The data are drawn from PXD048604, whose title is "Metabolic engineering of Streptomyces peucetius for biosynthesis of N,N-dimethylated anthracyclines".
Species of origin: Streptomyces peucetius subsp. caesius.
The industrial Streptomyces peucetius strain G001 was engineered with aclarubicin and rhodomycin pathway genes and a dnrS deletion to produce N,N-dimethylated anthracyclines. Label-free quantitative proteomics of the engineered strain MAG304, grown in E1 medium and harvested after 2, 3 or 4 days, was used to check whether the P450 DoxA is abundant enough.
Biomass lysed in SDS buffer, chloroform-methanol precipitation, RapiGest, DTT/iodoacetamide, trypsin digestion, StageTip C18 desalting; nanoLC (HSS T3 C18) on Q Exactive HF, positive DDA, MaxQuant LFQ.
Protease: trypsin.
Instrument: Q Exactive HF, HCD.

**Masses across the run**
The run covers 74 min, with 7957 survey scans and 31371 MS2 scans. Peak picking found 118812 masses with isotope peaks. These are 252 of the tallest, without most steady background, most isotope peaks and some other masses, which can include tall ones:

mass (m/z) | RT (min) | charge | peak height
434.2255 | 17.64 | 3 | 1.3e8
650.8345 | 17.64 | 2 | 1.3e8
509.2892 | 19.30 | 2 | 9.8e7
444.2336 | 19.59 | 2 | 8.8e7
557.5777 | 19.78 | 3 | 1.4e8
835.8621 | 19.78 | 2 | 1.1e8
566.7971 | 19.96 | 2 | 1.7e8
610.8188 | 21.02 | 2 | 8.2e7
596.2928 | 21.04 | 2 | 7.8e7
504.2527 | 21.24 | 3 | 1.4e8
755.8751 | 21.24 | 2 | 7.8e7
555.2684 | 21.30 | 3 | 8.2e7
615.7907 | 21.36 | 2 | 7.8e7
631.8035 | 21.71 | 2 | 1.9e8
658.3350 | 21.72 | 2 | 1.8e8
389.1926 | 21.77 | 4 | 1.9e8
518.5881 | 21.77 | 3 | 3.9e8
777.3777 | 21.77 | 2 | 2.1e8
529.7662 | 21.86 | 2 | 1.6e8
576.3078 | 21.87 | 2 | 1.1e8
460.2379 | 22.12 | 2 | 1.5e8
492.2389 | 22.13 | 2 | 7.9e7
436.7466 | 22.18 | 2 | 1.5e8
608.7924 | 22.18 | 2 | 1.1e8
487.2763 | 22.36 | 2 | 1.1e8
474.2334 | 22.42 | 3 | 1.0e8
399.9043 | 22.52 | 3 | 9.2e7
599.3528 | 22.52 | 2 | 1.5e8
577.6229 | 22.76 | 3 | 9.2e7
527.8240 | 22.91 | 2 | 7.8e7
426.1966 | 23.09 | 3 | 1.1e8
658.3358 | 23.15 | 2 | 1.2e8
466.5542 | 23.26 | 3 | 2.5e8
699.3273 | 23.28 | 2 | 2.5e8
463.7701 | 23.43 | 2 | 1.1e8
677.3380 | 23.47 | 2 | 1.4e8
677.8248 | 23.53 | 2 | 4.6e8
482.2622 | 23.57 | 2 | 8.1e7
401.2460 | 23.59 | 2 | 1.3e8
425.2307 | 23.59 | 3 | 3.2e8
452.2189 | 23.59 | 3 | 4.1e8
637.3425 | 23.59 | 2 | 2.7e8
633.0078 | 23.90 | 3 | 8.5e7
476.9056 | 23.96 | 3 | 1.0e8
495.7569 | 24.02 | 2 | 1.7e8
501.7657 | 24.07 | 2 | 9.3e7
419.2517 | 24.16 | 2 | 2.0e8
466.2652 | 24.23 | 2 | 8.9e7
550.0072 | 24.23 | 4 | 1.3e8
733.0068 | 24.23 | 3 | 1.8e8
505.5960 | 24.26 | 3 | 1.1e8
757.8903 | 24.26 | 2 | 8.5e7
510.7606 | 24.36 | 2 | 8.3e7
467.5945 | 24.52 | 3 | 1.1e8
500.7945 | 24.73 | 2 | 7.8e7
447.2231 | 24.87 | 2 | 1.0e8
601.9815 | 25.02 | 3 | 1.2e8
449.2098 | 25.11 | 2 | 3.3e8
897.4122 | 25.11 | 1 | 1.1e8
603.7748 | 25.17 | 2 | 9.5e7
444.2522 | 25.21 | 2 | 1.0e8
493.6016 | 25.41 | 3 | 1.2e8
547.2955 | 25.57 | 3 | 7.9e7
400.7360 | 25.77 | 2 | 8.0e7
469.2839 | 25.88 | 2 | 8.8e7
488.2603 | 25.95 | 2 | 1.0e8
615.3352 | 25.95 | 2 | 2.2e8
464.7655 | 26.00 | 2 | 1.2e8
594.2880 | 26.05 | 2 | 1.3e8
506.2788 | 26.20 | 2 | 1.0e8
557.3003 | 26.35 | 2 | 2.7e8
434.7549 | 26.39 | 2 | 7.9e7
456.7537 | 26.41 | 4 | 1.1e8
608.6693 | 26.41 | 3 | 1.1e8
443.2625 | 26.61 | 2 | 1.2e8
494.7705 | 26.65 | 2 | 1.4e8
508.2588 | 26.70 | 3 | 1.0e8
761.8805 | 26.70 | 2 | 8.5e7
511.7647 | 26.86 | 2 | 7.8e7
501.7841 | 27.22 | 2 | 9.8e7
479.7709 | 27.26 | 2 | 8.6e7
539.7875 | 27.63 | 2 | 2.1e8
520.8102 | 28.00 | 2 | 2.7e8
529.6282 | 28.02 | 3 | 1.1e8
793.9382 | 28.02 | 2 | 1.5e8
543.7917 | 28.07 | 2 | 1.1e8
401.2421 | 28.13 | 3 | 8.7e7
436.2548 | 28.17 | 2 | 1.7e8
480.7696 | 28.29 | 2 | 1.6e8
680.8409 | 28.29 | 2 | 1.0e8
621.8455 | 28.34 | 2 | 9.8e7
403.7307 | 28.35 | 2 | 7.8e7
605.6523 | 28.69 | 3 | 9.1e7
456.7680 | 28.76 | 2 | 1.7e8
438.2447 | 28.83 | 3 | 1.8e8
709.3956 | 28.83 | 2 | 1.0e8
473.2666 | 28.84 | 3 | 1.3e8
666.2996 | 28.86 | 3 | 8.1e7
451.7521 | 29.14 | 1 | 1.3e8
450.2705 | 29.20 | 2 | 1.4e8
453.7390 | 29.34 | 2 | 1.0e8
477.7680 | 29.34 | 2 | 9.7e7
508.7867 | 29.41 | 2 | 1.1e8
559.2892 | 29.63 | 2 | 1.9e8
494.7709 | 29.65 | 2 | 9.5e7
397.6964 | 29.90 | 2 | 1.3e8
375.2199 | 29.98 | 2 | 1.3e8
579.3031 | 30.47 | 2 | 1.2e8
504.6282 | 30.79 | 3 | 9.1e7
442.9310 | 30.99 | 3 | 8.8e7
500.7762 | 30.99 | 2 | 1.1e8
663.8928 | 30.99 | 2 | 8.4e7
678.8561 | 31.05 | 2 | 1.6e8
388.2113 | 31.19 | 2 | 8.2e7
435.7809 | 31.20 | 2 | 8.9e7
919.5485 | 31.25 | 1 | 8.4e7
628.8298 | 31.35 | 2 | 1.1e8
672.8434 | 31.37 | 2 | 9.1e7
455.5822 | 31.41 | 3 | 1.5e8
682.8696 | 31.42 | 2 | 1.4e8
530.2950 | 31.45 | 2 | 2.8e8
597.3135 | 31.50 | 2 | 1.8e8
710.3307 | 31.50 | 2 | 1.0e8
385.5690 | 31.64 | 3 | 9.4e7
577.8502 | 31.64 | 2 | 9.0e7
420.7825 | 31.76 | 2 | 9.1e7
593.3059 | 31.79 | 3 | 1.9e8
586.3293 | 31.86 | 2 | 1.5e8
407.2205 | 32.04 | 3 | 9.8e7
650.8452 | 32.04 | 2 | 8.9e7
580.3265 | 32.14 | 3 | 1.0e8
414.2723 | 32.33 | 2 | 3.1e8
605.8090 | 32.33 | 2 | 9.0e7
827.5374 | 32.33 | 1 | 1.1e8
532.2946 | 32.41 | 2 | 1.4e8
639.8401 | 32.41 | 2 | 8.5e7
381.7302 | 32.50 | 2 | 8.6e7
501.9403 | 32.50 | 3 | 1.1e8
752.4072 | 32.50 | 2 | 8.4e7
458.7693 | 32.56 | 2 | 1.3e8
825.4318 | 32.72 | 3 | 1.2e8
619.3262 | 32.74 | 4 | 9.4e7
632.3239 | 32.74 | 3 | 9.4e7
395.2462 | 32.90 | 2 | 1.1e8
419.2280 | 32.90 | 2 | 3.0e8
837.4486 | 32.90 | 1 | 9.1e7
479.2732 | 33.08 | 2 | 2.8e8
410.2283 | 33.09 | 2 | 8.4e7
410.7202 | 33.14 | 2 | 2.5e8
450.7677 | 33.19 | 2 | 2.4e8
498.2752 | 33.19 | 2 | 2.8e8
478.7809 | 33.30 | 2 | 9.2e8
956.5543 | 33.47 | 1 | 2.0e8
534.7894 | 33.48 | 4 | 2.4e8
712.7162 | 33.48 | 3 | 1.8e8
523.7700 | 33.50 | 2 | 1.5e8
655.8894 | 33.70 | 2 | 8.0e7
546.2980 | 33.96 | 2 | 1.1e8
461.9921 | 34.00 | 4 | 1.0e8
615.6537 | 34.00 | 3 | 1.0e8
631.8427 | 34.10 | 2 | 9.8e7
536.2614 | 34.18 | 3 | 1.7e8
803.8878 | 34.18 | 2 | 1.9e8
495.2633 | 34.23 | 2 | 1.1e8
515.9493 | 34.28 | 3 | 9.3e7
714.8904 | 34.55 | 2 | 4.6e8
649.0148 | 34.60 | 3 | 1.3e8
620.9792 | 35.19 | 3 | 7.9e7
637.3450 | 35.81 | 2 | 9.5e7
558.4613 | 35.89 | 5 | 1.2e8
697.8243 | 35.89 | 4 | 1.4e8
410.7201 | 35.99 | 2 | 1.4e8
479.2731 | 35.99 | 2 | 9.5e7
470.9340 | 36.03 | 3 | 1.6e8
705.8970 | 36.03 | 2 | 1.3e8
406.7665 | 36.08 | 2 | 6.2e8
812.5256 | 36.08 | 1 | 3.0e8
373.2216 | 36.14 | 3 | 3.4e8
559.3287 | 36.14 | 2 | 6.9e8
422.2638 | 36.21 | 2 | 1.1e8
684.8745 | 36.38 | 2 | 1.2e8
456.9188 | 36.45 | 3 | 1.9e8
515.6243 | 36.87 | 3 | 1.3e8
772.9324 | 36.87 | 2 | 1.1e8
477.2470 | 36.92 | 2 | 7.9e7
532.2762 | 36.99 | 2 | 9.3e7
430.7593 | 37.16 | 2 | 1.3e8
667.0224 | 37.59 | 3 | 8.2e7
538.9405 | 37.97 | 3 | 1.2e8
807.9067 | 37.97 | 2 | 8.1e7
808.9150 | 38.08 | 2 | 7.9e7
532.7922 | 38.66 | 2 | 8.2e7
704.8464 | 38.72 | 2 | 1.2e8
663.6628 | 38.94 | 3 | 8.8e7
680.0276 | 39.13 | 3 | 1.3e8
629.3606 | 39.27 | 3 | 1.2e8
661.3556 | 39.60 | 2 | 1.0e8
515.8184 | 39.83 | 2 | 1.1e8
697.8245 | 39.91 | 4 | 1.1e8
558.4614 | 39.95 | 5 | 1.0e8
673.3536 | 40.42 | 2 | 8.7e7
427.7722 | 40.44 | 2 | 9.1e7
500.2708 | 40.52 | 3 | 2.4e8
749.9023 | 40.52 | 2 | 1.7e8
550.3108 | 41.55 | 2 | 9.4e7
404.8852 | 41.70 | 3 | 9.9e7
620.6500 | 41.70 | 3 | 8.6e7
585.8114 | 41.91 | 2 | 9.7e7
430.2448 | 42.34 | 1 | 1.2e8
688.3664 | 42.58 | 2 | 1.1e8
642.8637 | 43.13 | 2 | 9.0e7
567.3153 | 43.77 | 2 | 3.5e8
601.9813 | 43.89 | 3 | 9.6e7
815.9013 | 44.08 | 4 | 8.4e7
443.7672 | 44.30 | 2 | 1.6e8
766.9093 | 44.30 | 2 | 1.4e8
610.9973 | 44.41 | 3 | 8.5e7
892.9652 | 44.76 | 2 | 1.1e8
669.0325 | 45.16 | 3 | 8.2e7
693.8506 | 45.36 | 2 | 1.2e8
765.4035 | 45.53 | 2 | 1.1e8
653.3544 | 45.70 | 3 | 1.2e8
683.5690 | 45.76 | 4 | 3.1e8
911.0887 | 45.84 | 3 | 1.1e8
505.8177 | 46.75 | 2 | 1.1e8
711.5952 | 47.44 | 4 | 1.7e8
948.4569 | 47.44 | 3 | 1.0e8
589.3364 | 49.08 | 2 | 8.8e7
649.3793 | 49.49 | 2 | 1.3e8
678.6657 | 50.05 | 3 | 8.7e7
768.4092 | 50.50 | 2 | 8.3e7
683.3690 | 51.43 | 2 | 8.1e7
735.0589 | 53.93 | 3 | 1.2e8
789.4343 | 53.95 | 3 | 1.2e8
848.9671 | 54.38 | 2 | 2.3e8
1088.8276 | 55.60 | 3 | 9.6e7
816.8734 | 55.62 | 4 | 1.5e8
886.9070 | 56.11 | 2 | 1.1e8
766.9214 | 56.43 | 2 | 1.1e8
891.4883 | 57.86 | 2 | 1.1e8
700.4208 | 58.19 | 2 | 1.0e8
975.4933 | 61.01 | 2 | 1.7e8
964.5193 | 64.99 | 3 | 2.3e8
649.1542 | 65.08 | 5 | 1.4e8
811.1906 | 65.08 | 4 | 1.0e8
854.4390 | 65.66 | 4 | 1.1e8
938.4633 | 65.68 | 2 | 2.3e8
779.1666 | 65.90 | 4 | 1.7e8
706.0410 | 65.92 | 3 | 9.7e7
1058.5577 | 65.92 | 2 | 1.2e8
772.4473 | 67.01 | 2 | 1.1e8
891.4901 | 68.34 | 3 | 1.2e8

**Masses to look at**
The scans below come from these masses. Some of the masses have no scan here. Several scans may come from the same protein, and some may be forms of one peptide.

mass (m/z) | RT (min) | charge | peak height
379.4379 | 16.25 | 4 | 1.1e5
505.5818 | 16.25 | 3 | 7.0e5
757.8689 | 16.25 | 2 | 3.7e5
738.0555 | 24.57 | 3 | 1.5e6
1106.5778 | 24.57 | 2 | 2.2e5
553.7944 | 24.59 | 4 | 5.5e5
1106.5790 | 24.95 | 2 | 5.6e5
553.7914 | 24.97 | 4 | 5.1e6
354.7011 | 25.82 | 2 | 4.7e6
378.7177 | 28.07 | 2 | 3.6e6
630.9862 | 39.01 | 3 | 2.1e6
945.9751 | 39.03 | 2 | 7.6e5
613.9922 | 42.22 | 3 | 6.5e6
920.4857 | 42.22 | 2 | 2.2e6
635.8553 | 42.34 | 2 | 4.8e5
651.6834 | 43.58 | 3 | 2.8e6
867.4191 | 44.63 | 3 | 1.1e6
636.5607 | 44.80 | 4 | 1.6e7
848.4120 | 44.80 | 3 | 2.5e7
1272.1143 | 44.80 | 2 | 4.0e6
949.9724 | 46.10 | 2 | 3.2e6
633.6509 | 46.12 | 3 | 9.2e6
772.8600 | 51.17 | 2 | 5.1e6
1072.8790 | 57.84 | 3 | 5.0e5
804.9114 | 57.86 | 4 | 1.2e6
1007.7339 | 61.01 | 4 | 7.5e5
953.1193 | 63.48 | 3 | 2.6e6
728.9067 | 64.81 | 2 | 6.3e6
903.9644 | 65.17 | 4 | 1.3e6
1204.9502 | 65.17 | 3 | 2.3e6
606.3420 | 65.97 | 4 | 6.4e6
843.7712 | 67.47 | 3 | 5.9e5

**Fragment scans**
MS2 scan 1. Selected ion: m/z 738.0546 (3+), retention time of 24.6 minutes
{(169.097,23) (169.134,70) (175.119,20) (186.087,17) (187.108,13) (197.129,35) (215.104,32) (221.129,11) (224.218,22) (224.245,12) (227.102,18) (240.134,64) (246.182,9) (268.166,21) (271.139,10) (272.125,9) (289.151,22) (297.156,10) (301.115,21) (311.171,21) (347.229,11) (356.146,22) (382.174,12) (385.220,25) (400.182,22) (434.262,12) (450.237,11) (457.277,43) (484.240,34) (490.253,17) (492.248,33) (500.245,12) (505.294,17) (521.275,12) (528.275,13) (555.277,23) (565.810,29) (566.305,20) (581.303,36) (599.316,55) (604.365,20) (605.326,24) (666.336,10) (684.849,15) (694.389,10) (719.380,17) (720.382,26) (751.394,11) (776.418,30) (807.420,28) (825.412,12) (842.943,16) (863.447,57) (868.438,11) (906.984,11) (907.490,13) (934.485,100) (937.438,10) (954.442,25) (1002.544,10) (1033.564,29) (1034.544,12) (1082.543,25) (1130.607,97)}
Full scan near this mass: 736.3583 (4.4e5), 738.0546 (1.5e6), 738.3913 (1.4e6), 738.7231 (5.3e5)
Fragment matches: y2 = 246.182; y3 = 347.229; y4 = 434.262; y5 = 505.294; y6 = 604.365; y8 = 776.418; y9 = 863.447; y10 = 934.485; y11 = 1033.564; y12 = 1130.607; y12^2 = 565.810; y14^2 = 694.389; y16^2 = 807.420; y17^2 = 842.943; y18^2 = 906.984; b2 = 215.104; b3 = 272.125; b4 = 400.182; b5 = 528.275; b6 = 599.316; b8 = 825.412; b9 = 954.442; b10 = 1082.543; b4-18 = 382.174; b6-18 = 581.303; b9-17 = 937.438; a2 = 187.108; internal AP = 169.097; internal PV-28 = 169.134; internal GQ = 186.087; internal PV = 197.129; internal PE = 227.102; internal PVA = 268.166; internal N(deam)GQ = 301.115; internal PEE = 356.146; internal GQKA = 385.220; internal PEEK = 484.240; y18^2+i = 907.490
Rank 1: VN(deam)GQKAPEEKPVASGDVASTVK - 98%

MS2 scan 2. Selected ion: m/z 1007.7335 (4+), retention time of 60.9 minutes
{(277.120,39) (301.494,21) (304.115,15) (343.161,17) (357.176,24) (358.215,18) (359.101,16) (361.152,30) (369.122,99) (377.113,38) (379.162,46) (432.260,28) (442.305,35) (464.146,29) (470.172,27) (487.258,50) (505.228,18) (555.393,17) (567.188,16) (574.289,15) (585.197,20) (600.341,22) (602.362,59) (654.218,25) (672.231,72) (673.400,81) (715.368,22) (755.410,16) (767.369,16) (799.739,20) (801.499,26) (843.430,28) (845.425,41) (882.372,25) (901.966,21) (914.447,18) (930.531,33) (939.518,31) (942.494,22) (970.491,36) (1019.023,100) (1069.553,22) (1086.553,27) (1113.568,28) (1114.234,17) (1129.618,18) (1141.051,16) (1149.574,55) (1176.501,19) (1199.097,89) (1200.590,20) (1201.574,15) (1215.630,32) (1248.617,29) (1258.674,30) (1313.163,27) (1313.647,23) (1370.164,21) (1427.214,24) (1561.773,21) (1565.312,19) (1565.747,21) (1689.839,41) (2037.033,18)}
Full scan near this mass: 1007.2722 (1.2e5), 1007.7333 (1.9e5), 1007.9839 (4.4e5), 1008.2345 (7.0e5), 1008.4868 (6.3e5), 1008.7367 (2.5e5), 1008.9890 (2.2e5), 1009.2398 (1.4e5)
Fragment matches: y4 = 432.260; y6 = 602.362; y7 = 673.400; y8 = 801.499; y9 = 930.531; y11 = 1129.618; y12 = 1258.674; y15 = 1561.773; y17 = 1689.839; y17^2 = 845.425; y18^2 = 901.966; y19^2 = 970.491; y20 = 2037.033; y20^2 = 1019.023; y21^2 = 1069.553; y22^2 = 1149.574; y23^2 = 1199.097; y23^3 = 799.739; y24^2 = 1248.617; y26^2 = 1370.164; y31^3 = 1113.568; b10 = 1176.501; y22-17^2 = 1141.051; b3-18 = 369.122; b4-18 = 470.172; b5-18 = 585.197; b6-18 = 672.231; b8-18 = 882.372; internal FE = 277.120; internal TDS = 304.115; internal DQV = 343.161; internal LDQ = 357.176; internal PLF = 358.215; internal C(cam)TD-18 = 359.101; internal VC(cam)T = 361.152; internal C(cam)TD = 377.113; internal C(cam)TDS = 464.146; internal PLFE = 487.258; internal FELD = 505.228; internal PLFEL = 600.341; internal PLFELD = 715.368
Rank 1: EPC(cam)TDSPLFELDQVVC(cam)TPHLGASTDEAQEKAGISVAR - 99%

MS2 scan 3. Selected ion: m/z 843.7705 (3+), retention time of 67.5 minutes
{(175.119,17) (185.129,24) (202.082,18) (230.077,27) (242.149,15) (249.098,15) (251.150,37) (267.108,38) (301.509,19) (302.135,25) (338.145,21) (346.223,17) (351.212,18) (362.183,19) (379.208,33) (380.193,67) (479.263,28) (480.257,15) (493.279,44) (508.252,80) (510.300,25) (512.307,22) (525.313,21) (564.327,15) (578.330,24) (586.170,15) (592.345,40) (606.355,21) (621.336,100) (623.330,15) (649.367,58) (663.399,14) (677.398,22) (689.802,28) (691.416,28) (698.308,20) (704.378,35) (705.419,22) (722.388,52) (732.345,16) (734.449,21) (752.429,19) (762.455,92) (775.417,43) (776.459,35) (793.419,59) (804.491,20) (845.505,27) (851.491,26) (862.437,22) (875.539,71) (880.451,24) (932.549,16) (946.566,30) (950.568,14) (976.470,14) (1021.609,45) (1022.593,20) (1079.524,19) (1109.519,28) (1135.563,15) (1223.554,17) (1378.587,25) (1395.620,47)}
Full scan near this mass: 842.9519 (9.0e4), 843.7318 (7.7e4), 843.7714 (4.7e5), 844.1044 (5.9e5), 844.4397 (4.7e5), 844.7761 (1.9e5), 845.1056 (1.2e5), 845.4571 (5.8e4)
Fragment matches: y5 = 510.300; y7 = 752.429; y8 = 851.491; y9 = 950.568; y10 = 1021.609; b3 = 242.149; b4 = 379.208; b5 = 508.252; b6 = 621.336; b7 = 722.388; b8 = 793.419; b9 = 880.451; b11 = 1109.519; b12 = 1223.554; b14 = 1395.620; b14^2 = 698.308; b22^2 = 1135.563; y9-18 = 932.549; b7-18 = 704.378; b8-18 = 775.417; b9-18 = 862.437; b10-18 = 976.470; b14-17 = 1378.587; b14-17^2 = 689.802; a4 = 351.212; a5 = 480.257; internal IA = 185.129; internal SN = 202.082; internal ND = 230.077; internal HE-18 = 249.098; internal HL = 251.150; internal HE = 267.108; internal AHE = 338.145; internal HEI-18 = 362.183; internal HEI = 380.193; internal VLEH = 479.263; internal LEHL = 493.279
Rank 1: AVAHEITASNDNDGIAVVLEHLLAG - 99%

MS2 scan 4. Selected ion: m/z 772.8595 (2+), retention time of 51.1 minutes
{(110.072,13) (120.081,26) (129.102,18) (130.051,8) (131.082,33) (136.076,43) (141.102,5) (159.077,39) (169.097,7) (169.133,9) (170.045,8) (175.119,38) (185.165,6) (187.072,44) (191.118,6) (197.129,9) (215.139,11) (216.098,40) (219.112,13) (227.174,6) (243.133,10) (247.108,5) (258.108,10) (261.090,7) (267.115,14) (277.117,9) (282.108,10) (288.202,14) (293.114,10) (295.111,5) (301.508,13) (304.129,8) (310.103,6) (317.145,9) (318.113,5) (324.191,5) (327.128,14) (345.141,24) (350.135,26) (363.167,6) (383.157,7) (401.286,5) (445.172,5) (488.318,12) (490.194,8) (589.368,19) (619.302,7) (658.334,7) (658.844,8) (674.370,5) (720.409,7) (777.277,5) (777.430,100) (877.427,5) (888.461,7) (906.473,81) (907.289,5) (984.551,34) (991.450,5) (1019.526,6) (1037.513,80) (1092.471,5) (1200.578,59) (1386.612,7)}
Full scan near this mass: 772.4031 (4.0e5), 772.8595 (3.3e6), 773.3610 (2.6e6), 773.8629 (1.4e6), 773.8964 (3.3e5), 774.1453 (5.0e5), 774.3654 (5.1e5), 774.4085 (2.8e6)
Fragment matches: y1 = 175.119; y2 = 288.202; y3 = 401.286; y4 = 488.318; y5 = 589.368; y6 = 720.409; y7 = 777.430; y8 = 906.473; y9 = 1037.513; y10 = 1200.578; b2 = 159.077; b3 = 216.098; b4 = 345.141; y8-18 = 888.461; b4-18 = 327.128; b5-18 = 490.194; a2 = 131.082; a4 = 317.145; internal GE = 187.072; internal II = 227.174; internal AGE = 258.108; internal ME = 261.090; internal YM-28 = 267.115; internal EY = 293.114; internal YM = 295.111; internal MEG = 318.113; internal GEY = 350.135; immonium Y = 136.076
Rank 1: SAGEYMEGMTSIIR - 99%

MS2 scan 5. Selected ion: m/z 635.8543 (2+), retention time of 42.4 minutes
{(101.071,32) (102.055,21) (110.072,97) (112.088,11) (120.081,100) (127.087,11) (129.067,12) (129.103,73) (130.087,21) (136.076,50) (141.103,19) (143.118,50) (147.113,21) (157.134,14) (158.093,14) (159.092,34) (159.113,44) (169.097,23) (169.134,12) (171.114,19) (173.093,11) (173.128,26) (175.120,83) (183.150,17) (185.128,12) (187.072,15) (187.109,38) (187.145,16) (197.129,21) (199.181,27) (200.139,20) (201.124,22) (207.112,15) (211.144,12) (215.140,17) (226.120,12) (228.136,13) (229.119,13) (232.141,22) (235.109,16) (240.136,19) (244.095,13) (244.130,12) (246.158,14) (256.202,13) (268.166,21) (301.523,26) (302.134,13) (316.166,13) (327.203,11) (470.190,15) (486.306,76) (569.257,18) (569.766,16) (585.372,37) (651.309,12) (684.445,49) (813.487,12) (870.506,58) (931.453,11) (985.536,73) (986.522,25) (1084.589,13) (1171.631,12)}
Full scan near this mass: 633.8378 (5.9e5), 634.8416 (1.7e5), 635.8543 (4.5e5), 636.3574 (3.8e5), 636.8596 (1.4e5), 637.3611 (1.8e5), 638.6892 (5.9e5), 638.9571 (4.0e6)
Fragment matches: y1 = 175.120; y4 = 486.306; y5 = 585.372; y6 = 684.445; y7 = 813.487; y8 = 870.506; y9 = 985.536; y10 = 1084.589; y11 = 1171.631; b2 = 187.109; y1-17 = 158.093; b2-18 = 169.097; b3-18 = 268.166; b6-18 = 569.257; a2 = 159.113; internal SVD = 302.134; immonium E = 102.055; immonium R-17 = 112.088
Rank 1: VSVDGEVVPLTR - 99%

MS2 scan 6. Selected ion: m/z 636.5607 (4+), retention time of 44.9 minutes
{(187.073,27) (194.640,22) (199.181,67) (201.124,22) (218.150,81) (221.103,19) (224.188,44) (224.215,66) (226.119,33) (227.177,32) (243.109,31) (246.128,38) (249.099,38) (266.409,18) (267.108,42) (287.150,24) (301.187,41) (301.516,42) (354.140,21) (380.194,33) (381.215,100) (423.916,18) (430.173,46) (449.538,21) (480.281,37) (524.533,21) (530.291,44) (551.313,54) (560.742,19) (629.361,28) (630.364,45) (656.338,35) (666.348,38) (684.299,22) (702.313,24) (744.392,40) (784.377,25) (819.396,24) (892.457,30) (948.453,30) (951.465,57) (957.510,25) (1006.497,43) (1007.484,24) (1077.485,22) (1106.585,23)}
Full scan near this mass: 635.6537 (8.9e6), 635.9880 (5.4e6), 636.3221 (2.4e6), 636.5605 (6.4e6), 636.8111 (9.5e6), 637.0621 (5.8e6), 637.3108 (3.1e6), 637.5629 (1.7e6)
Fragment matches: y2 = 218.150; y3 = 381.215; y4 = 480.281; y5 = 551.313; y6 = 666.348; y9 = 951.465; b2 = 227.177; b5 = 656.338; b6 = 819.396; b7 = 948.453; b8 = 1077.485; y2-17 = 201.124; a2 = 199.181; internal LEH = 380.194; internal EHY = 430.173
Rank 1: LLEHYYEEC(cam)LNKGDLDAVYAK - 99%
Further peaks fit a co-eluting peptide: SLEENQVVNFDVTQGPK, charge 3, m/z 635.32; its peaks: y3 = 301.187; y5 = 530.291; y6 = 629.361; y7 = 744.392

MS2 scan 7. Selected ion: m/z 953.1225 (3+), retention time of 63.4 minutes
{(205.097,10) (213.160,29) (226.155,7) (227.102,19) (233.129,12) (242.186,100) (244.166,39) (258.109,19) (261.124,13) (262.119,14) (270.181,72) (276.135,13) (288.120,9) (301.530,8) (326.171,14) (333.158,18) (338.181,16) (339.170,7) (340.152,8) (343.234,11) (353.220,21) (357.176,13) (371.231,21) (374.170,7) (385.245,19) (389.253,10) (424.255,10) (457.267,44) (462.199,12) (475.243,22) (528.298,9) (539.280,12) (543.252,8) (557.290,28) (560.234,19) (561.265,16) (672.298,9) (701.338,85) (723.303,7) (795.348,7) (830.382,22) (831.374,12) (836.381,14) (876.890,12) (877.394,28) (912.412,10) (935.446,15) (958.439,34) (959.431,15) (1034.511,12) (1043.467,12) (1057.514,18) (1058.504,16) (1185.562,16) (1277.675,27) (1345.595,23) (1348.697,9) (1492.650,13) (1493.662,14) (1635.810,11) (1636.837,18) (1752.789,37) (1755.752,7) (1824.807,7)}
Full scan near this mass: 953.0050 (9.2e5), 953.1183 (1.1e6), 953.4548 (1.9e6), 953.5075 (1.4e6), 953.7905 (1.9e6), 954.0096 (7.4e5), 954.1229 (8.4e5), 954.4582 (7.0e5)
Fragment matches: y2 = 338.181; y3 = 475.243; y5 = 701.338; y6 = 830.382; y7 = 958.439; y8 = 1057.514; y9 = 1185.562; y10 = 1345.595; y11 = 1492.650; y13 = 1752.789; y13^2 = 876.890; y14^2 = 912.412; b2 = 213.160; b3 = 270.181; b9 = 1034.511; a3 = 242.186; internal GF = 205.097; internal EP = 227.102; internal PY-28 = 233.129; internal QE = 258.109; internal PY = 261.124; internal FN = 262.119; internal FQ = 276.135; internal GFQ = 333.158; internal QEV = 357.176; internal GFQE = 462.199; internal PYFC(cam)QV = 795.348; y11+i = 1493.662
Rank 1: VIGFQEVFNAPYFC(cam)QVQEPEHYR - 99%

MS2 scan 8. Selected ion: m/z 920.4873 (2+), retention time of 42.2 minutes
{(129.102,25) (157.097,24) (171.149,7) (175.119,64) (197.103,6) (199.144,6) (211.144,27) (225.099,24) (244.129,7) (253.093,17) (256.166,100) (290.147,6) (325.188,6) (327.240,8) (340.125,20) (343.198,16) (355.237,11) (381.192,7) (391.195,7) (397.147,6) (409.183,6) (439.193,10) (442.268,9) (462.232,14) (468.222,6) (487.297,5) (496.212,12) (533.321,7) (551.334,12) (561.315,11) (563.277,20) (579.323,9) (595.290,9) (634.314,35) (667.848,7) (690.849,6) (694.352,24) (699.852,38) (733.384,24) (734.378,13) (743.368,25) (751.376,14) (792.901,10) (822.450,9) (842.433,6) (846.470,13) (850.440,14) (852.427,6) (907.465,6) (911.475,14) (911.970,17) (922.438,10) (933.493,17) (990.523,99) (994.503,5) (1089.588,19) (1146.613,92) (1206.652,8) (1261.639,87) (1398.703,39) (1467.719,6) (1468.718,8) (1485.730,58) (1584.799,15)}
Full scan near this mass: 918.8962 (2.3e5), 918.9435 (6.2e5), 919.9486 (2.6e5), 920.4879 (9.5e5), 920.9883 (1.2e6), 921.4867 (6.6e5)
Fragment matches: y1 = 175.119; y2 = 290.147; y3 = 391.195; y4 = 462.232; y5 = 563.277; y6 = 634.314; y7 = 733.384; y8 = 846.470; y9 = 933.493; y10 = 990.523; y11 = 1089.588; y12 = 1146.613; y13 = 1261.639; y14 = 1398.703; y14^2 = 699.852; y15 = 1485.730; y15^2 = 743.368; y16 = 1584.799; y16^2 = 792.901; y17^2 = 842.433; b2 = 157.097; b3 = 256.166; b4 = 355.237; b5 = 442.268; b6 = 579.323; b7 = 694.352; b8 = 751.376; b9 = 850.440; b10 = 907.465; b11 = 994.503; b13 = 1206.652; y14-18^2 = 690.849; y15-18 = 1467.719; y15-17 = 1468.718; b6-18 = 561.315; a2 = 129.102; a4 = 327.240; a6 = 551.334; a9 = 822.450; precursor-18^2 = 911.475; precursor-17^2 = 911.970; internal VV-28 = 171.149; internal SH-28 = 197.103; internal VV = 199.144; internal SH = 225.099; internal VGS = 244.129; internal HD = 253.093; internal SHD = 340.125; internal VATA = 343.198; internal SHDG = 397.147; internal HDGV = 409.183; internal VSHD = 439.193
Rank 1: GVVVSHDGVGSLVATATDR - 99%

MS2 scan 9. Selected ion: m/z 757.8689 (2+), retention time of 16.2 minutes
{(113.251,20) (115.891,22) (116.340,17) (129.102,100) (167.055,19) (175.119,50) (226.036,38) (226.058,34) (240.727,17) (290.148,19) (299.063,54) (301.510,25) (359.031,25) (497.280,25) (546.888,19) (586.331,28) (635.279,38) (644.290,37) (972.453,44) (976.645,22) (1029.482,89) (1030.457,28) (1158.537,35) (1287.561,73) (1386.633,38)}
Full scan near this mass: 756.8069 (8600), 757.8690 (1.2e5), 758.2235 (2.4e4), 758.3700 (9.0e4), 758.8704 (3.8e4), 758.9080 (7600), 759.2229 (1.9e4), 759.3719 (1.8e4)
Fragment matches: y1 = 175.119; y2 = 290.148; y5 = 586.331; y8 = 972.453; y9 = 1029.482; y10 = 1158.537; y11 = 1287.561; y11^2 = 644.290; y12 = 1386.633; y11-18^2 = 635.279
Rank 1: KVEEGPEC(cam)PAKDR - 99%

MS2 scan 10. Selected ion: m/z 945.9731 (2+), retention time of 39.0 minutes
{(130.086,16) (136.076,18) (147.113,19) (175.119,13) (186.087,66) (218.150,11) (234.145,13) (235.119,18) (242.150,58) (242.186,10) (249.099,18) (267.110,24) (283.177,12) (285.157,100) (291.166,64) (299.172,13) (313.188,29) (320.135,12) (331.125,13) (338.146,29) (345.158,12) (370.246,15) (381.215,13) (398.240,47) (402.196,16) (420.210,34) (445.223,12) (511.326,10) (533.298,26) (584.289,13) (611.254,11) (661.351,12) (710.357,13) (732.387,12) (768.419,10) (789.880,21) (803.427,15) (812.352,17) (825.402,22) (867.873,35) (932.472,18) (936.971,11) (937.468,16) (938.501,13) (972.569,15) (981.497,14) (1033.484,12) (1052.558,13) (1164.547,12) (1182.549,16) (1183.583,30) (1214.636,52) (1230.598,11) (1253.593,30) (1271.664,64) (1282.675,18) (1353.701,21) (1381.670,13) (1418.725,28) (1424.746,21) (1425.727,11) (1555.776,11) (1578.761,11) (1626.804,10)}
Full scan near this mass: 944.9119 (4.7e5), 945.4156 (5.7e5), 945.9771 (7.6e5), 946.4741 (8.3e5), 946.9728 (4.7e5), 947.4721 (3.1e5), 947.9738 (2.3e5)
Fragment matches: y1 = 147.113; y2 = 234.145; y3 = 291.166; y4 = 420.210; y5 = 533.298; y6 = 661.351; y7 = 732.387; y8 = 803.427; y9 = 932.472; y12 = 1214.636; y13 = 1271.664; y14 = 1418.725; y15 = 1578.761; y15^2 = 789.880; y16^2 = 825.402; b3 = 242.150; b4 = 313.188; b13 = 1230.598; y1-17 = 130.086; y4-18 = 402.196; precursor-18^2 = 936.971; precursor-17^2 = 937.468; internal PGK = 283.177; internal IAC(cam) = 345.158
Rank 1: AGIAC(cam)FGPGKEAAQLEGSK - 99%

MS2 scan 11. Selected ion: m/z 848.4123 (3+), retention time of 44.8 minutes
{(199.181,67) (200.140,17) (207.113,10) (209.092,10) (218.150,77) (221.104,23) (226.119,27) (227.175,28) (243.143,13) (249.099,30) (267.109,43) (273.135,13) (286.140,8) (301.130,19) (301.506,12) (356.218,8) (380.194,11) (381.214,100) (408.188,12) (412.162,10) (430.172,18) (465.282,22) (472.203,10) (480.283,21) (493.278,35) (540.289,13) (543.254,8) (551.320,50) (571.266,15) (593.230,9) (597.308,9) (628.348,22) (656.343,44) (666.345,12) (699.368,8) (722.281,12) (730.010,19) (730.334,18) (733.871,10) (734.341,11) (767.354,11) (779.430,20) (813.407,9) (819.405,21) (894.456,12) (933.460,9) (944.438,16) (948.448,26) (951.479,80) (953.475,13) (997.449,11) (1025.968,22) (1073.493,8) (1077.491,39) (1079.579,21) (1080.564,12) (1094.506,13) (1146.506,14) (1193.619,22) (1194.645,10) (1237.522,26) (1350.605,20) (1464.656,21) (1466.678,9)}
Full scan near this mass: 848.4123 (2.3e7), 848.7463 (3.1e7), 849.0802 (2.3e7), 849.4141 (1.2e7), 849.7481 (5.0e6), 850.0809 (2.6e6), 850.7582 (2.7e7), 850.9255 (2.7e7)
The same neutral mass as scan 6, at another charge and at about the same time. Shared peaks include scan 6's b7, b8, y2, y3, y4, y5, y6 and y9.
Fragment matches: y2 = 218.150; y3 = 381.214; y4 = 480.283; y5 = 551.320; y6 = 666.345; y7 = 779.430; y8 = 894.456; y9 = 951.479; y10 = 1079.579; y10^2 = 540.289; y11 = 1193.619; y11^2 = 597.308; y13^2 = 733.871; y16^2 = 944.438; y17^2 = 1025.968; y18^2 = 1094.506; y18^3 = 730.010; b2 = 227.175; b3 = 356.218; b4 = 493.278; b5 = 656.343; b6 = 819.405; b7 = 948.448; b8 = 1077.491; b9 = 1237.522; b10 = 1350.605; b11 = 1464.656; y2-18 = 200.140; y9-18 = 933.460; b18-17^2 = 1073.493; a2 = 199.181; a4 = 465.282; a5 = 628.348; internal NK = 243.143; internal EH-18 = 249.099; internal EH = 267.109; internal HY-28 = 273.135; internal GDL = 286.140; internal HY = 301.130; internal LEH = 380.194; internal EHY-18 = 412.162; internal EHY = 430.172; internal LEHY = 543.254
Rank 1: LLEHYYEEC(cam)LNKGDLDAVYAK - 99%

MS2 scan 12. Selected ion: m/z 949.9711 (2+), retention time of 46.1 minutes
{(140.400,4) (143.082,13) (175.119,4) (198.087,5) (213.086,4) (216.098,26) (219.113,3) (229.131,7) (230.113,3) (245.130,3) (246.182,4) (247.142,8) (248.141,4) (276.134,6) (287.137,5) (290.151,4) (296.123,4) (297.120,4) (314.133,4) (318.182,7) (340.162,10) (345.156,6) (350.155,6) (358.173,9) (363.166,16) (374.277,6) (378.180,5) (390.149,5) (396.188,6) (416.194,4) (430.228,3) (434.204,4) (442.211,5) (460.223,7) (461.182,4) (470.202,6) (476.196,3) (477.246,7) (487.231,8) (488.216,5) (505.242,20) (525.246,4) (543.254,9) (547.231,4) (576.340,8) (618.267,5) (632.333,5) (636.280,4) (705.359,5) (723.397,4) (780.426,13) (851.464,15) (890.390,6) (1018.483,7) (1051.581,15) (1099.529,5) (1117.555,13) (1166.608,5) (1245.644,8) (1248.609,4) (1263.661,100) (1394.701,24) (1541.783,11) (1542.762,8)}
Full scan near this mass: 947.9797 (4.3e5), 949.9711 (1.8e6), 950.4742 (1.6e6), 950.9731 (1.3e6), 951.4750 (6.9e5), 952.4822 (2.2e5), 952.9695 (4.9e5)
Fragment matches: y2 = 246.182; y3 = 374.277; y5 = 576.340; y7 = 780.426; y8 = 851.464; y10 = 1051.581; y11 = 1166.608; y12 = 1263.661; y12^2 = 632.333; y13 = 1394.701; y14 = 1541.783; b2 = 143.082; b3 = 230.113; b4 = 358.173; b5 = 505.242; b6 = 636.280; y12-18 = 1245.644; b4-18 = 340.162; b5-18 = 487.231; b5-17 = 488.216; b6-18 = 618.267; a5 = 477.246; internal SQ-18 = 198.087; internal PD = 213.086; internal SQ = 216.098; internal QF-28 = 248.141; internal QF = 276.134; internal ASQ = 287.137; internal PDT-18 = 296.123; internal PDT = 314.133; internal SQF-18 = 345.156; internal SQF = 363.166; internal SDKV = 430.228; internal ASQF = 434.204
Rank 1: AASQFMPDTVAGFSDKVK - 99%

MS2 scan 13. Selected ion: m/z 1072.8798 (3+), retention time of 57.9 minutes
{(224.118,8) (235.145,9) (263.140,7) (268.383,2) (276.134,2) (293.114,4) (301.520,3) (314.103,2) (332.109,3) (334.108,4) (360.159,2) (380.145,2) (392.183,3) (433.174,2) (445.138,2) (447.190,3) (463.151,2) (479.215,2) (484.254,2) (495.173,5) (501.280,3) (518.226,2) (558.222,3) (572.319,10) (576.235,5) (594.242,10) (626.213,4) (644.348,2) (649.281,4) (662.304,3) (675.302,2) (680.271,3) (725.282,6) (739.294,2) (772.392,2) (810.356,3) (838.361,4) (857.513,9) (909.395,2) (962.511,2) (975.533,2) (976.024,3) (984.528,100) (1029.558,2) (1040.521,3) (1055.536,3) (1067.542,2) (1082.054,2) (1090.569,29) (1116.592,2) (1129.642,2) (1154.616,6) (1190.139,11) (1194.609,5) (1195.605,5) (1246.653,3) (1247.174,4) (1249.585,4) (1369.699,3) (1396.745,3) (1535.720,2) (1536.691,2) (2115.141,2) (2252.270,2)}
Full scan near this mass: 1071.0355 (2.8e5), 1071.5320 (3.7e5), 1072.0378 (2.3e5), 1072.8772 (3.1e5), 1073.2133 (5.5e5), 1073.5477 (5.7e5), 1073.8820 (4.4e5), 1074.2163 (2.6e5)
Fragment matches: y5 = 501.280; y6 = 572.319; y8 = 772.392; y18^2 = 984.528; y20^2 = 1090.569; y21^2 = 1154.616; y22^2 = 1190.139; y25^2 = 1369.699; b2 = 263.140; b3 = 392.183; b4 = 479.215; b5 = 594.242; b6 = 725.282; b7 = 838.361; b8 = 909.395; b11 = 1249.585; y5-17 = 484.254; y11-17 = 1194.609; y18-18^2 = 975.533; y18-17^2 = 976.024; y20-17^2 = 1082.054; b5-18 = 576.235; a2 = 235.145; internal FQ = 276.134; internal YE = 293.114; internal ESD = 332.109; internal SDM = 334.108; internal DMI = 360.159; internal YES = 380.145; internal SDMI = 447.190; internal ESDM = 463.151; internal YESD = 495.173; y11-17+i = 1195.605
Rank 1: VYESDMIAKPDPGTFQILPWRAEAPGTAR - 90%

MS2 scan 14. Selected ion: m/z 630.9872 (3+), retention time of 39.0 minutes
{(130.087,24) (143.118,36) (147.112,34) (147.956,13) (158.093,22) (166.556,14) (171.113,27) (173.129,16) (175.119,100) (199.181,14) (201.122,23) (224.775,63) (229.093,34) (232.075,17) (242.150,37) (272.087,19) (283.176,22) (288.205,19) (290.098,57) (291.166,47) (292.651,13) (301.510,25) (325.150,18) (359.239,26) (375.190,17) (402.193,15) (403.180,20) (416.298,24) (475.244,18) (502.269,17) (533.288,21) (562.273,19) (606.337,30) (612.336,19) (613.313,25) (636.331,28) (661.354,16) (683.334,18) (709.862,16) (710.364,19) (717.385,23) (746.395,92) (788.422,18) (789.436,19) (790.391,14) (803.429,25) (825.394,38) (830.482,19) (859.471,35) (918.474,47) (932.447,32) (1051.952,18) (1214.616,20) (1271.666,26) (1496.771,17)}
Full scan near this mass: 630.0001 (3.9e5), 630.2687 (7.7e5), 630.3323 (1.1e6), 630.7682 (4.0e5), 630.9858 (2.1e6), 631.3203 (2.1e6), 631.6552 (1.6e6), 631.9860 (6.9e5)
The same neutral mass as scan 10, in a different charge state and at about the same time. Recurring here: scan 10's y1, y3, y5, y6, y8, y12, y13 and y16^2.
Fragment matches: y1 = 147.112; y3 = 291.166; y5 = 533.288; y6 = 661.354; y8 = 803.429; y12 = 1214.616; y13 = 1271.666; y13^2 = 636.331; y14^2 = 709.862; y16^2 = 825.394; b3 = 242.150; y1-17 = 130.087; y4-18 = 402.193; y4-17 = 403.180; internal PGK = 283.176; y14^2+i = 710.364
Rank 1: AGIAC(cam)FGPGKEAAQLEGSK - 99%

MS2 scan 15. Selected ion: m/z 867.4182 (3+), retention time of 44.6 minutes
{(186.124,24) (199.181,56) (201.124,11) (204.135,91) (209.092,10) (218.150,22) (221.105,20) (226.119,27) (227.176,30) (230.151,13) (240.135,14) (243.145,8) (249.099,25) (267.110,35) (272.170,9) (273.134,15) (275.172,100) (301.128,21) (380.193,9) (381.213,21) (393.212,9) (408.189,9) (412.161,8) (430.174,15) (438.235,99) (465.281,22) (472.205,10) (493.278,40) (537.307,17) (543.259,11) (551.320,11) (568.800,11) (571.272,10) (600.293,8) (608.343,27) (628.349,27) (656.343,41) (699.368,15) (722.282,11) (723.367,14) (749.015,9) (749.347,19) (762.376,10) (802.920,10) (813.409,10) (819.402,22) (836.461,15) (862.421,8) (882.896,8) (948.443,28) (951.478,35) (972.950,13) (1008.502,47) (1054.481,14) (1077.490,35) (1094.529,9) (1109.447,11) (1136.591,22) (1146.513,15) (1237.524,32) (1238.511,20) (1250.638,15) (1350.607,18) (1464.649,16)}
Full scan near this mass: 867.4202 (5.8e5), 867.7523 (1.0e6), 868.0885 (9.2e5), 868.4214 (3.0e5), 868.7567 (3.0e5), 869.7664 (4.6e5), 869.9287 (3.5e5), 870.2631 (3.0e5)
Fragment matches: none made
Rank 1: unidentified

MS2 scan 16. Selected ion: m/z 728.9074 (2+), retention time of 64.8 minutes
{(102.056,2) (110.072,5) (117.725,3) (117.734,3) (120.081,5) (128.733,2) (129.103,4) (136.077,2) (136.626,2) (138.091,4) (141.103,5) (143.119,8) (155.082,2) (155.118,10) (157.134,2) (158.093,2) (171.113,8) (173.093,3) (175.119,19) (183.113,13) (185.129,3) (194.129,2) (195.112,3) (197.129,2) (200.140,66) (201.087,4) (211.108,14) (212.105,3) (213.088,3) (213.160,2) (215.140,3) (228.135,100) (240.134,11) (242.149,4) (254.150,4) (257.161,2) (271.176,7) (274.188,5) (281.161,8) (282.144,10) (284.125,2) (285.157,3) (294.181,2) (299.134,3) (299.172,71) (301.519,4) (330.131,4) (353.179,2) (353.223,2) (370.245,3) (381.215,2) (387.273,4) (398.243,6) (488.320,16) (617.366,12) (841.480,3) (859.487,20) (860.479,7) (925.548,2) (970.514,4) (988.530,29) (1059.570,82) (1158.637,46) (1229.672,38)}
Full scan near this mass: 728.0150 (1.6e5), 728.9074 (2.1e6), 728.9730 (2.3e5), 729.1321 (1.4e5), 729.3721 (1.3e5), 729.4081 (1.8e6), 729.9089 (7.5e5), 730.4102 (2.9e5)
Fragment matches: y1 = 175.119; y2 = 274.188; y3 = 387.273; y4 = 488.320; y5 = 617.366; y7 = 859.487; y8 = 988.530; y9 = 1059.570; y10 = 1158.637; y11 = 1229.672; b2 = 228.135; b3 = 299.172; b4 = 398.243; y1-17 = 158.093; y2-17 = 257.161; y3-17 = 370.245; y7-18 = 841.480; y8-18 = 970.514; b2-17 = 211.108; b3-18 = 281.161; b3-17 = 282.144; b4-17 = 381.215; a2 = 200.140; a3 = 271.176; internal AV-28 = 143.119; internal LA-28 = 157.134; internal AV = 171.113; internal AE-28 = 173.093; internal LA = 185.129; internal TL-18 = 197.129; internal AE = 201.087; internal LV = 213.160; internal TL = 215.140; internal AVA = 242.149; internal AEE = 330.131; immonium E = 102.056
Rank 1: NLAVAEELETLVR - 99%

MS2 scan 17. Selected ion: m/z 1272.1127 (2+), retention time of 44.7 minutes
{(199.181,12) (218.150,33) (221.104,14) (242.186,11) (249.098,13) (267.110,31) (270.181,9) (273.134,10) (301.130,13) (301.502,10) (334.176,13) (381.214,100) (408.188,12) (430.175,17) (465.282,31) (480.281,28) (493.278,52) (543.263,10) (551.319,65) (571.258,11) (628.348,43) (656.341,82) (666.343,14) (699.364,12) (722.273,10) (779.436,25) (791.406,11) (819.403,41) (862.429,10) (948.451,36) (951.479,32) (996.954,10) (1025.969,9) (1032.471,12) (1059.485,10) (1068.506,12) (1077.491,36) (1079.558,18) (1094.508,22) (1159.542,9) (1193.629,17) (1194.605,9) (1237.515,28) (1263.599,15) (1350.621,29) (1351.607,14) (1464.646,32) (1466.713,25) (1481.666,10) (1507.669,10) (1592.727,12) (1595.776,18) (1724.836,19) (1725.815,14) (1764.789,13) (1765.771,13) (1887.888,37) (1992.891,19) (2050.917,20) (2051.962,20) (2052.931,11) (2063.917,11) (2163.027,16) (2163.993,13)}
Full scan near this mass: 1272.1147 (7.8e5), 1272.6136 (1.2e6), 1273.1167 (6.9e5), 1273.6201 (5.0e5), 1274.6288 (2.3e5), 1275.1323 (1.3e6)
The same neutral mass as scan 6, in a different charge state and at about the same time. Recurring here: that scan's b7, b8, y2, y3, y4, y5, y6 and y9.
Fragment matches: y2 = 218.150; y3 = 381.214; y4 = 480.281; y5 = 551.319; y6 = 666.343; y7 = 779.436; y9 = 951.479; y10 = 1079.558; y11 = 1193.629; y13 = 1466.713; y14 = 1595.776; y15 = 1724.836; y16 = 1887.888; y17 = 2050.917; y17^2 = 1025.969; y18^2 = 1094.508; b4 = 493.278; b5 = 656.341; b6 = 819.403; b7 = 948.451; b8 = 1077.491; b9 = 1237.515; b10 = 1350.621; b11 = 1464.646; b12 = 1592.727; b14 = 1764.789; b16 = 1992.891; b16^2 = 996.954; b17 = 2063.917; b17^2 = 1032.471; b18 = 2163.027; b8-18 = 1059.485; a2 = 199.181; a4 = 465.282; a5 = 628.348; a6 = 791.406; precursor-17^2 = 1263.599; internal EH-18 = 249.098; internal EH = 267.110; internal HY-28 = 273.134; internal HY = 301.130; internal AVY = 334.176; internal EHY = 430.175
Rank 1: LLEHYYEEC(cam)LNKGDLDAVYAK - 99%

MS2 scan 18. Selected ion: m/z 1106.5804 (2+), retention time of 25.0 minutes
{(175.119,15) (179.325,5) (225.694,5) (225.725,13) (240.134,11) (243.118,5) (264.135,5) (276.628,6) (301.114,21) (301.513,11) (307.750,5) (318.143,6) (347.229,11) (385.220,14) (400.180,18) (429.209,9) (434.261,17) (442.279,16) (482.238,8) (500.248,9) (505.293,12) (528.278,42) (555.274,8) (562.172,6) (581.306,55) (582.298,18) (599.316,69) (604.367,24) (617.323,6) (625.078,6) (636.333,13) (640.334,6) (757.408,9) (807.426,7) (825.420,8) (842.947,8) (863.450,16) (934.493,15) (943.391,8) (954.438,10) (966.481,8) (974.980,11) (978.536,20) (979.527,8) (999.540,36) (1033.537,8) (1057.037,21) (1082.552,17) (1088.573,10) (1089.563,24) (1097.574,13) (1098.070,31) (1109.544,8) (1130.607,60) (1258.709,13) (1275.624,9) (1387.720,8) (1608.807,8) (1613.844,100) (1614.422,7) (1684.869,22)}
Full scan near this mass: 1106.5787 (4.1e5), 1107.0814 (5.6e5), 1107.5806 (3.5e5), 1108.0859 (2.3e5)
The same neutral mass as scan 1, in a different charge state and at about the same time. Recurring here: scan 1's y4, y5, y6, y9, y10, y12, y16^2 and y17^2.
Fragment matches: y3 = 347.229; y4 = 434.261; y5 = 505.293; y6 = 604.367; y9 = 863.450; y10 = 934.493; y11 = 1033.537; y12 = 1130.607; y13 = 1258.709; y14 = 1387.720; y16 = 1613.844; y16^2 = 807.426; y17 = 1684.869; y17^2 = 842.947; y20^2 = 999.540; y21^2 = 1057.037; b4 = 400.180; b5 = 528.278; b6 = 599.316; b8 = 825.420; b9 = 954.438; b10 = 1082.552; b16 = 1608.807; b6-18 = 581.306; b6-17 = 582.298; b20-18^2 = 974.980; precursor-18^2 = 1097.574; precursor-17^2 = 1098.070; internal N(deam)GQ = 301.114; internal GQKA = 385.220; internal N(deam)GQK = 429.209
Rank 1: VN(deam)GQKAPEEKPVASGDVASTVK - 99%

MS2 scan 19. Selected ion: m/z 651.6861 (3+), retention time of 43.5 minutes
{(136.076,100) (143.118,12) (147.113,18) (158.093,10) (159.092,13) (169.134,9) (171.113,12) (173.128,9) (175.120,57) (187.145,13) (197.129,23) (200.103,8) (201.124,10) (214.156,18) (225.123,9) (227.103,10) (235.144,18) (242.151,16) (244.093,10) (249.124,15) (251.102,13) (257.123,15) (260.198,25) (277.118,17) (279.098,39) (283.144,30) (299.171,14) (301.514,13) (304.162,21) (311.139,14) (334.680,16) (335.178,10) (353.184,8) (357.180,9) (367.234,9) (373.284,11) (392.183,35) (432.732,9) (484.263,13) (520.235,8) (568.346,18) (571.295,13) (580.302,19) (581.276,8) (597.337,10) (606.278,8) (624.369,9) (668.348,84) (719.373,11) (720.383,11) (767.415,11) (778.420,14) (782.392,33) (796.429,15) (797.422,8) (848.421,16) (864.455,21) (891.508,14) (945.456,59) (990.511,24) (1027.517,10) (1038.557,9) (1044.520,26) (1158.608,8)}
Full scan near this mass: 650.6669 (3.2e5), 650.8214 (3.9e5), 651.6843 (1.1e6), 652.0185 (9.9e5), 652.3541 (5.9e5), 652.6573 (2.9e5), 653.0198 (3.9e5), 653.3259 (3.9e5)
Fragment matches: y1 = 175.120; y4 = 484.263; y5 = 571.295; y6 = 668.348; y6^2 = 334.680; y7 = 782.392; y8 = 945.456; y9 = 1044.520; b2 = 242.151; b3 = 299.171; b6 = 597.337; b8 = 796.429; y1-17 = 158.093; b2-17 = 225.123; b8-18 = 778.420; b9-18 = 891.508; a2 = 214.156; internal LG-28 = 143.118; internal LG = 171.113; internal AQ = 200.103; internal QGA = 257.123; internal PSAT = 357.180; immonium Y = 136.076
Rank 1: QLGLQGAQLVYNPSATHR - 99%

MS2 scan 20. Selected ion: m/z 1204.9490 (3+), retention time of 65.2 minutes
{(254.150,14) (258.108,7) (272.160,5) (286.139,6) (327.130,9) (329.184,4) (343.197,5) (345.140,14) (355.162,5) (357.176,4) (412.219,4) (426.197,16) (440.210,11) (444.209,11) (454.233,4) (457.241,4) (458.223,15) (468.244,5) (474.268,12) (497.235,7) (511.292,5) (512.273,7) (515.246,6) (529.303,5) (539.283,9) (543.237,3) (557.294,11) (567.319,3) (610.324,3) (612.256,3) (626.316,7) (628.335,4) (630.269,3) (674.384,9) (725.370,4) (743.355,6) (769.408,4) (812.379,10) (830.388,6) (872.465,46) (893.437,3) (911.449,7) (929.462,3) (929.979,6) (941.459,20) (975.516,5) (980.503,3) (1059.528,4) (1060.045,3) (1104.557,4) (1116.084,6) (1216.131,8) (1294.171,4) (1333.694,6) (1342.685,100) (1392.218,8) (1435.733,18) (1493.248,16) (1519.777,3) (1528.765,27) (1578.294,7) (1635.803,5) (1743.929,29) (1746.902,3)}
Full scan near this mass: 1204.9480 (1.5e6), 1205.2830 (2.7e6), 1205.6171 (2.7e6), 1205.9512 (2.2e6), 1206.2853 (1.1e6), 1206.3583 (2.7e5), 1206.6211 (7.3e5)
Fragment matches: y4 = 474.268; y6 = 674.384; y9 = 975.516; y10 = 1104.557; y16 = 1743.929; y16^2 = 872.465; y17^2 = 929.979; y18^2 = 980.503; y20^2 = 1059.528; y21^2 = 1116.084; y23^2 = 1216.131; y25^2 = 1294.171; y26^2 = 1342.685; y27^2 = 1392.218; y28^2 = 1435.733; y29^2 = 1493.248; y30^2 = 1528.765; y31^2 = 1578.294; y32^2 = 1635.803; b3 = 272.160; b4 = 343.197; b5 = 458.223; b6 = 557.294; b7 = 628.335; b8 = 743.355; b9 = 830.388; b10 = 929.462; y4-17 = 457.241; y6-17^2 = 329.184; y26-18^2 = 1333.694; y30-18^2 = 1519.777; b3-18 = 254.150; b5-18 = 440.210; b6-18 = 539.283; b7-18 = 610.324; b9-18 = 812.379; b10-18 = 911.449; internal AAD = 258.108; internal ADV = 286.139; internal SAAD = 345.140; internal AADV = 357.176; internal PGVAE = 454.233
Rank 1: LSAADVADSVPGVAELSATN(deam)GRLLAEEATESIPTTR - 99%

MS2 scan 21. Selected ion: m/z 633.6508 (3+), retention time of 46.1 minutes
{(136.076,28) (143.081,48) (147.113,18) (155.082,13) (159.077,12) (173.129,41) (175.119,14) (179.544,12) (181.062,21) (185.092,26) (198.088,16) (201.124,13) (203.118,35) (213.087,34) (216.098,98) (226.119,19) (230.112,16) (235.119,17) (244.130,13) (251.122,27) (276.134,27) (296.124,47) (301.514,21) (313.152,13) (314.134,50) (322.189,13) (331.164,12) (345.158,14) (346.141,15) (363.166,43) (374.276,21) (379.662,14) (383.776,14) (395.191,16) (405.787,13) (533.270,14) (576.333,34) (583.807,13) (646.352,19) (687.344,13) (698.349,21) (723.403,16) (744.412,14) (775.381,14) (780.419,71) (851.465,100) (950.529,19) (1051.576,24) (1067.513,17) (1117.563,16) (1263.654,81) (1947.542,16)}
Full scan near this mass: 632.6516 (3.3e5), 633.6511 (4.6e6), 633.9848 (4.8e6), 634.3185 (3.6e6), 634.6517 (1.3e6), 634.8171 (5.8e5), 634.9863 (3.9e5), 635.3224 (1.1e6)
Same neutral mass as scan 12, at another charge and at about the same time. The peaks in common include scan 12's b2, b3, y3, y5, y7, y8, y10 and y12.
Fragment matches: y1 = 147.113; y3 = 374.276; y5 = 576.333; y6 = 723.403; y7 = 780.419; y8 = 851.465; y9 = 950.529; y10 = 1051.576; y11^2 = 583.807; y12 = 1263.654; b2 = 143.081; b3 = 230.112; internal AGF = 276.134; internal PDT-18 = 296.124; internal SDK-18 = 313.152; internal PDT = 314.134; internal SDK = 331.164; internal SQF-18 = 345.158; internal SQF = 363.166
Rank 1: AASQFMPDTVAGFSDKVK - 99%

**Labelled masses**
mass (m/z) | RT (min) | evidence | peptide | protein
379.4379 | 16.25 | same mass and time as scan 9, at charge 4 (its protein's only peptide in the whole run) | KVEEGPEC(cam)PAKDR | SPOR domain-containing protein (A0ABY6I7G7) (rests on one peptide)
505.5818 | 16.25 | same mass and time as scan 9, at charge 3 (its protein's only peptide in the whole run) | KVEEGPEC(cam)PAKDR | SPOR domain-containing protein (A0ABY6I7G7) (rests on one peptide)
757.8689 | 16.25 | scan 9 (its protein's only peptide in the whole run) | KVEEGPEC(cam)PAKDR | SPOR domain-containing protein (A0ABY6I7G7) (rests on one peptide)
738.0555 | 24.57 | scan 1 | VN(deam)GQKAPEEKPVASGDVASTVK | -
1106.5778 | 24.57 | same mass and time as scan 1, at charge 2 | VN(deam)GQKAPEEKPVASGDVASTVK | -
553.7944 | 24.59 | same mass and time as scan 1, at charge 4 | VN(deam)GQKAPEEKPVASGDVASTVK | -
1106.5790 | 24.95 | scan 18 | VN(deam)GQKAPEEKPVASGDVASTVK | -
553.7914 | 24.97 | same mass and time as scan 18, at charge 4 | VN(deam)GQKAPEEKPVASGDVASTVK | -
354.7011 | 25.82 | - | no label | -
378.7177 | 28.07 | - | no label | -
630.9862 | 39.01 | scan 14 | AGIAC(cam)FGPGKEAAQLEGSK | -
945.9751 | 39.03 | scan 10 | AGIAC(cam)FGPGKEAAQLEGSK | -
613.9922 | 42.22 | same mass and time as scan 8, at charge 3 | GVVVSHDGVGSLVATATDR | -
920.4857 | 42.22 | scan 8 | GVVVSHDGVGSLVATATDR | -
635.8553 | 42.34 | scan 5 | VSVDGEVVPLTR | -
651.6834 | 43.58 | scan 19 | QLGLQGAQLVYNPSATHR | Acyltransferase (A0ABY6IEI6)
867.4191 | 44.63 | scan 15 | no label | -
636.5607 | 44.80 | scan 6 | LLEHYYEEC(cam)LNKGDLDAVYAK | -
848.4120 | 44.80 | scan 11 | LLEHYYEEC(cam)LNKGDLDAVYAK | -
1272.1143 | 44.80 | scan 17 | LLEHYYEEC(cam)LNKGDLDAVYAK | -
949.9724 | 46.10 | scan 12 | AASQFMPDTVAGFSDKVK | -
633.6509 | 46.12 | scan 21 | AASQFMPDTVAGFSDKVK | -
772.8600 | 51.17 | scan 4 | SAGEYMEGMTSIIR | -
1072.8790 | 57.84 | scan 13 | VYESDMIAKPDPGTFQILPWRAEAPGTAR | -
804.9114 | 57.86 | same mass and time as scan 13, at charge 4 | VYESDMIAKPDPGTFQILPWRAEAPGTAR | -
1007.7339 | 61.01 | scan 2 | EPC(cam)TDSPLFELDQVVC(cam)TPHLGASTDEAQEKAGISVAR | -
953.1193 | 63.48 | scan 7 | VIGFQEVFNAPYFC(cam)QVQEPEHYR | Acyltransferase (A0ABY6IEI6)
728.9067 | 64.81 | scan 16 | NLAVAEELETLVR | -
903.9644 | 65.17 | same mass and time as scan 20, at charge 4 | LSAADVADSVPGVAELSATN(deam)GRLLAEEATESIPTTR | -
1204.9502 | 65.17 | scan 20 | LSAADVADSVPGVAELSATN(deam)GRLLAEEATESIPTTR | -
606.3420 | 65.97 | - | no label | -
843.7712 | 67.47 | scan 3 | AVAHEITASNDNDGIAVVLEHLLAG | -

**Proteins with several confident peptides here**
- Scans 7 and 19: 2 peptides of Acyltransferase (OGH68_30775, A0ABY6IEI6). These scans cover residues 39-61 and 166-183 of its 280 residues.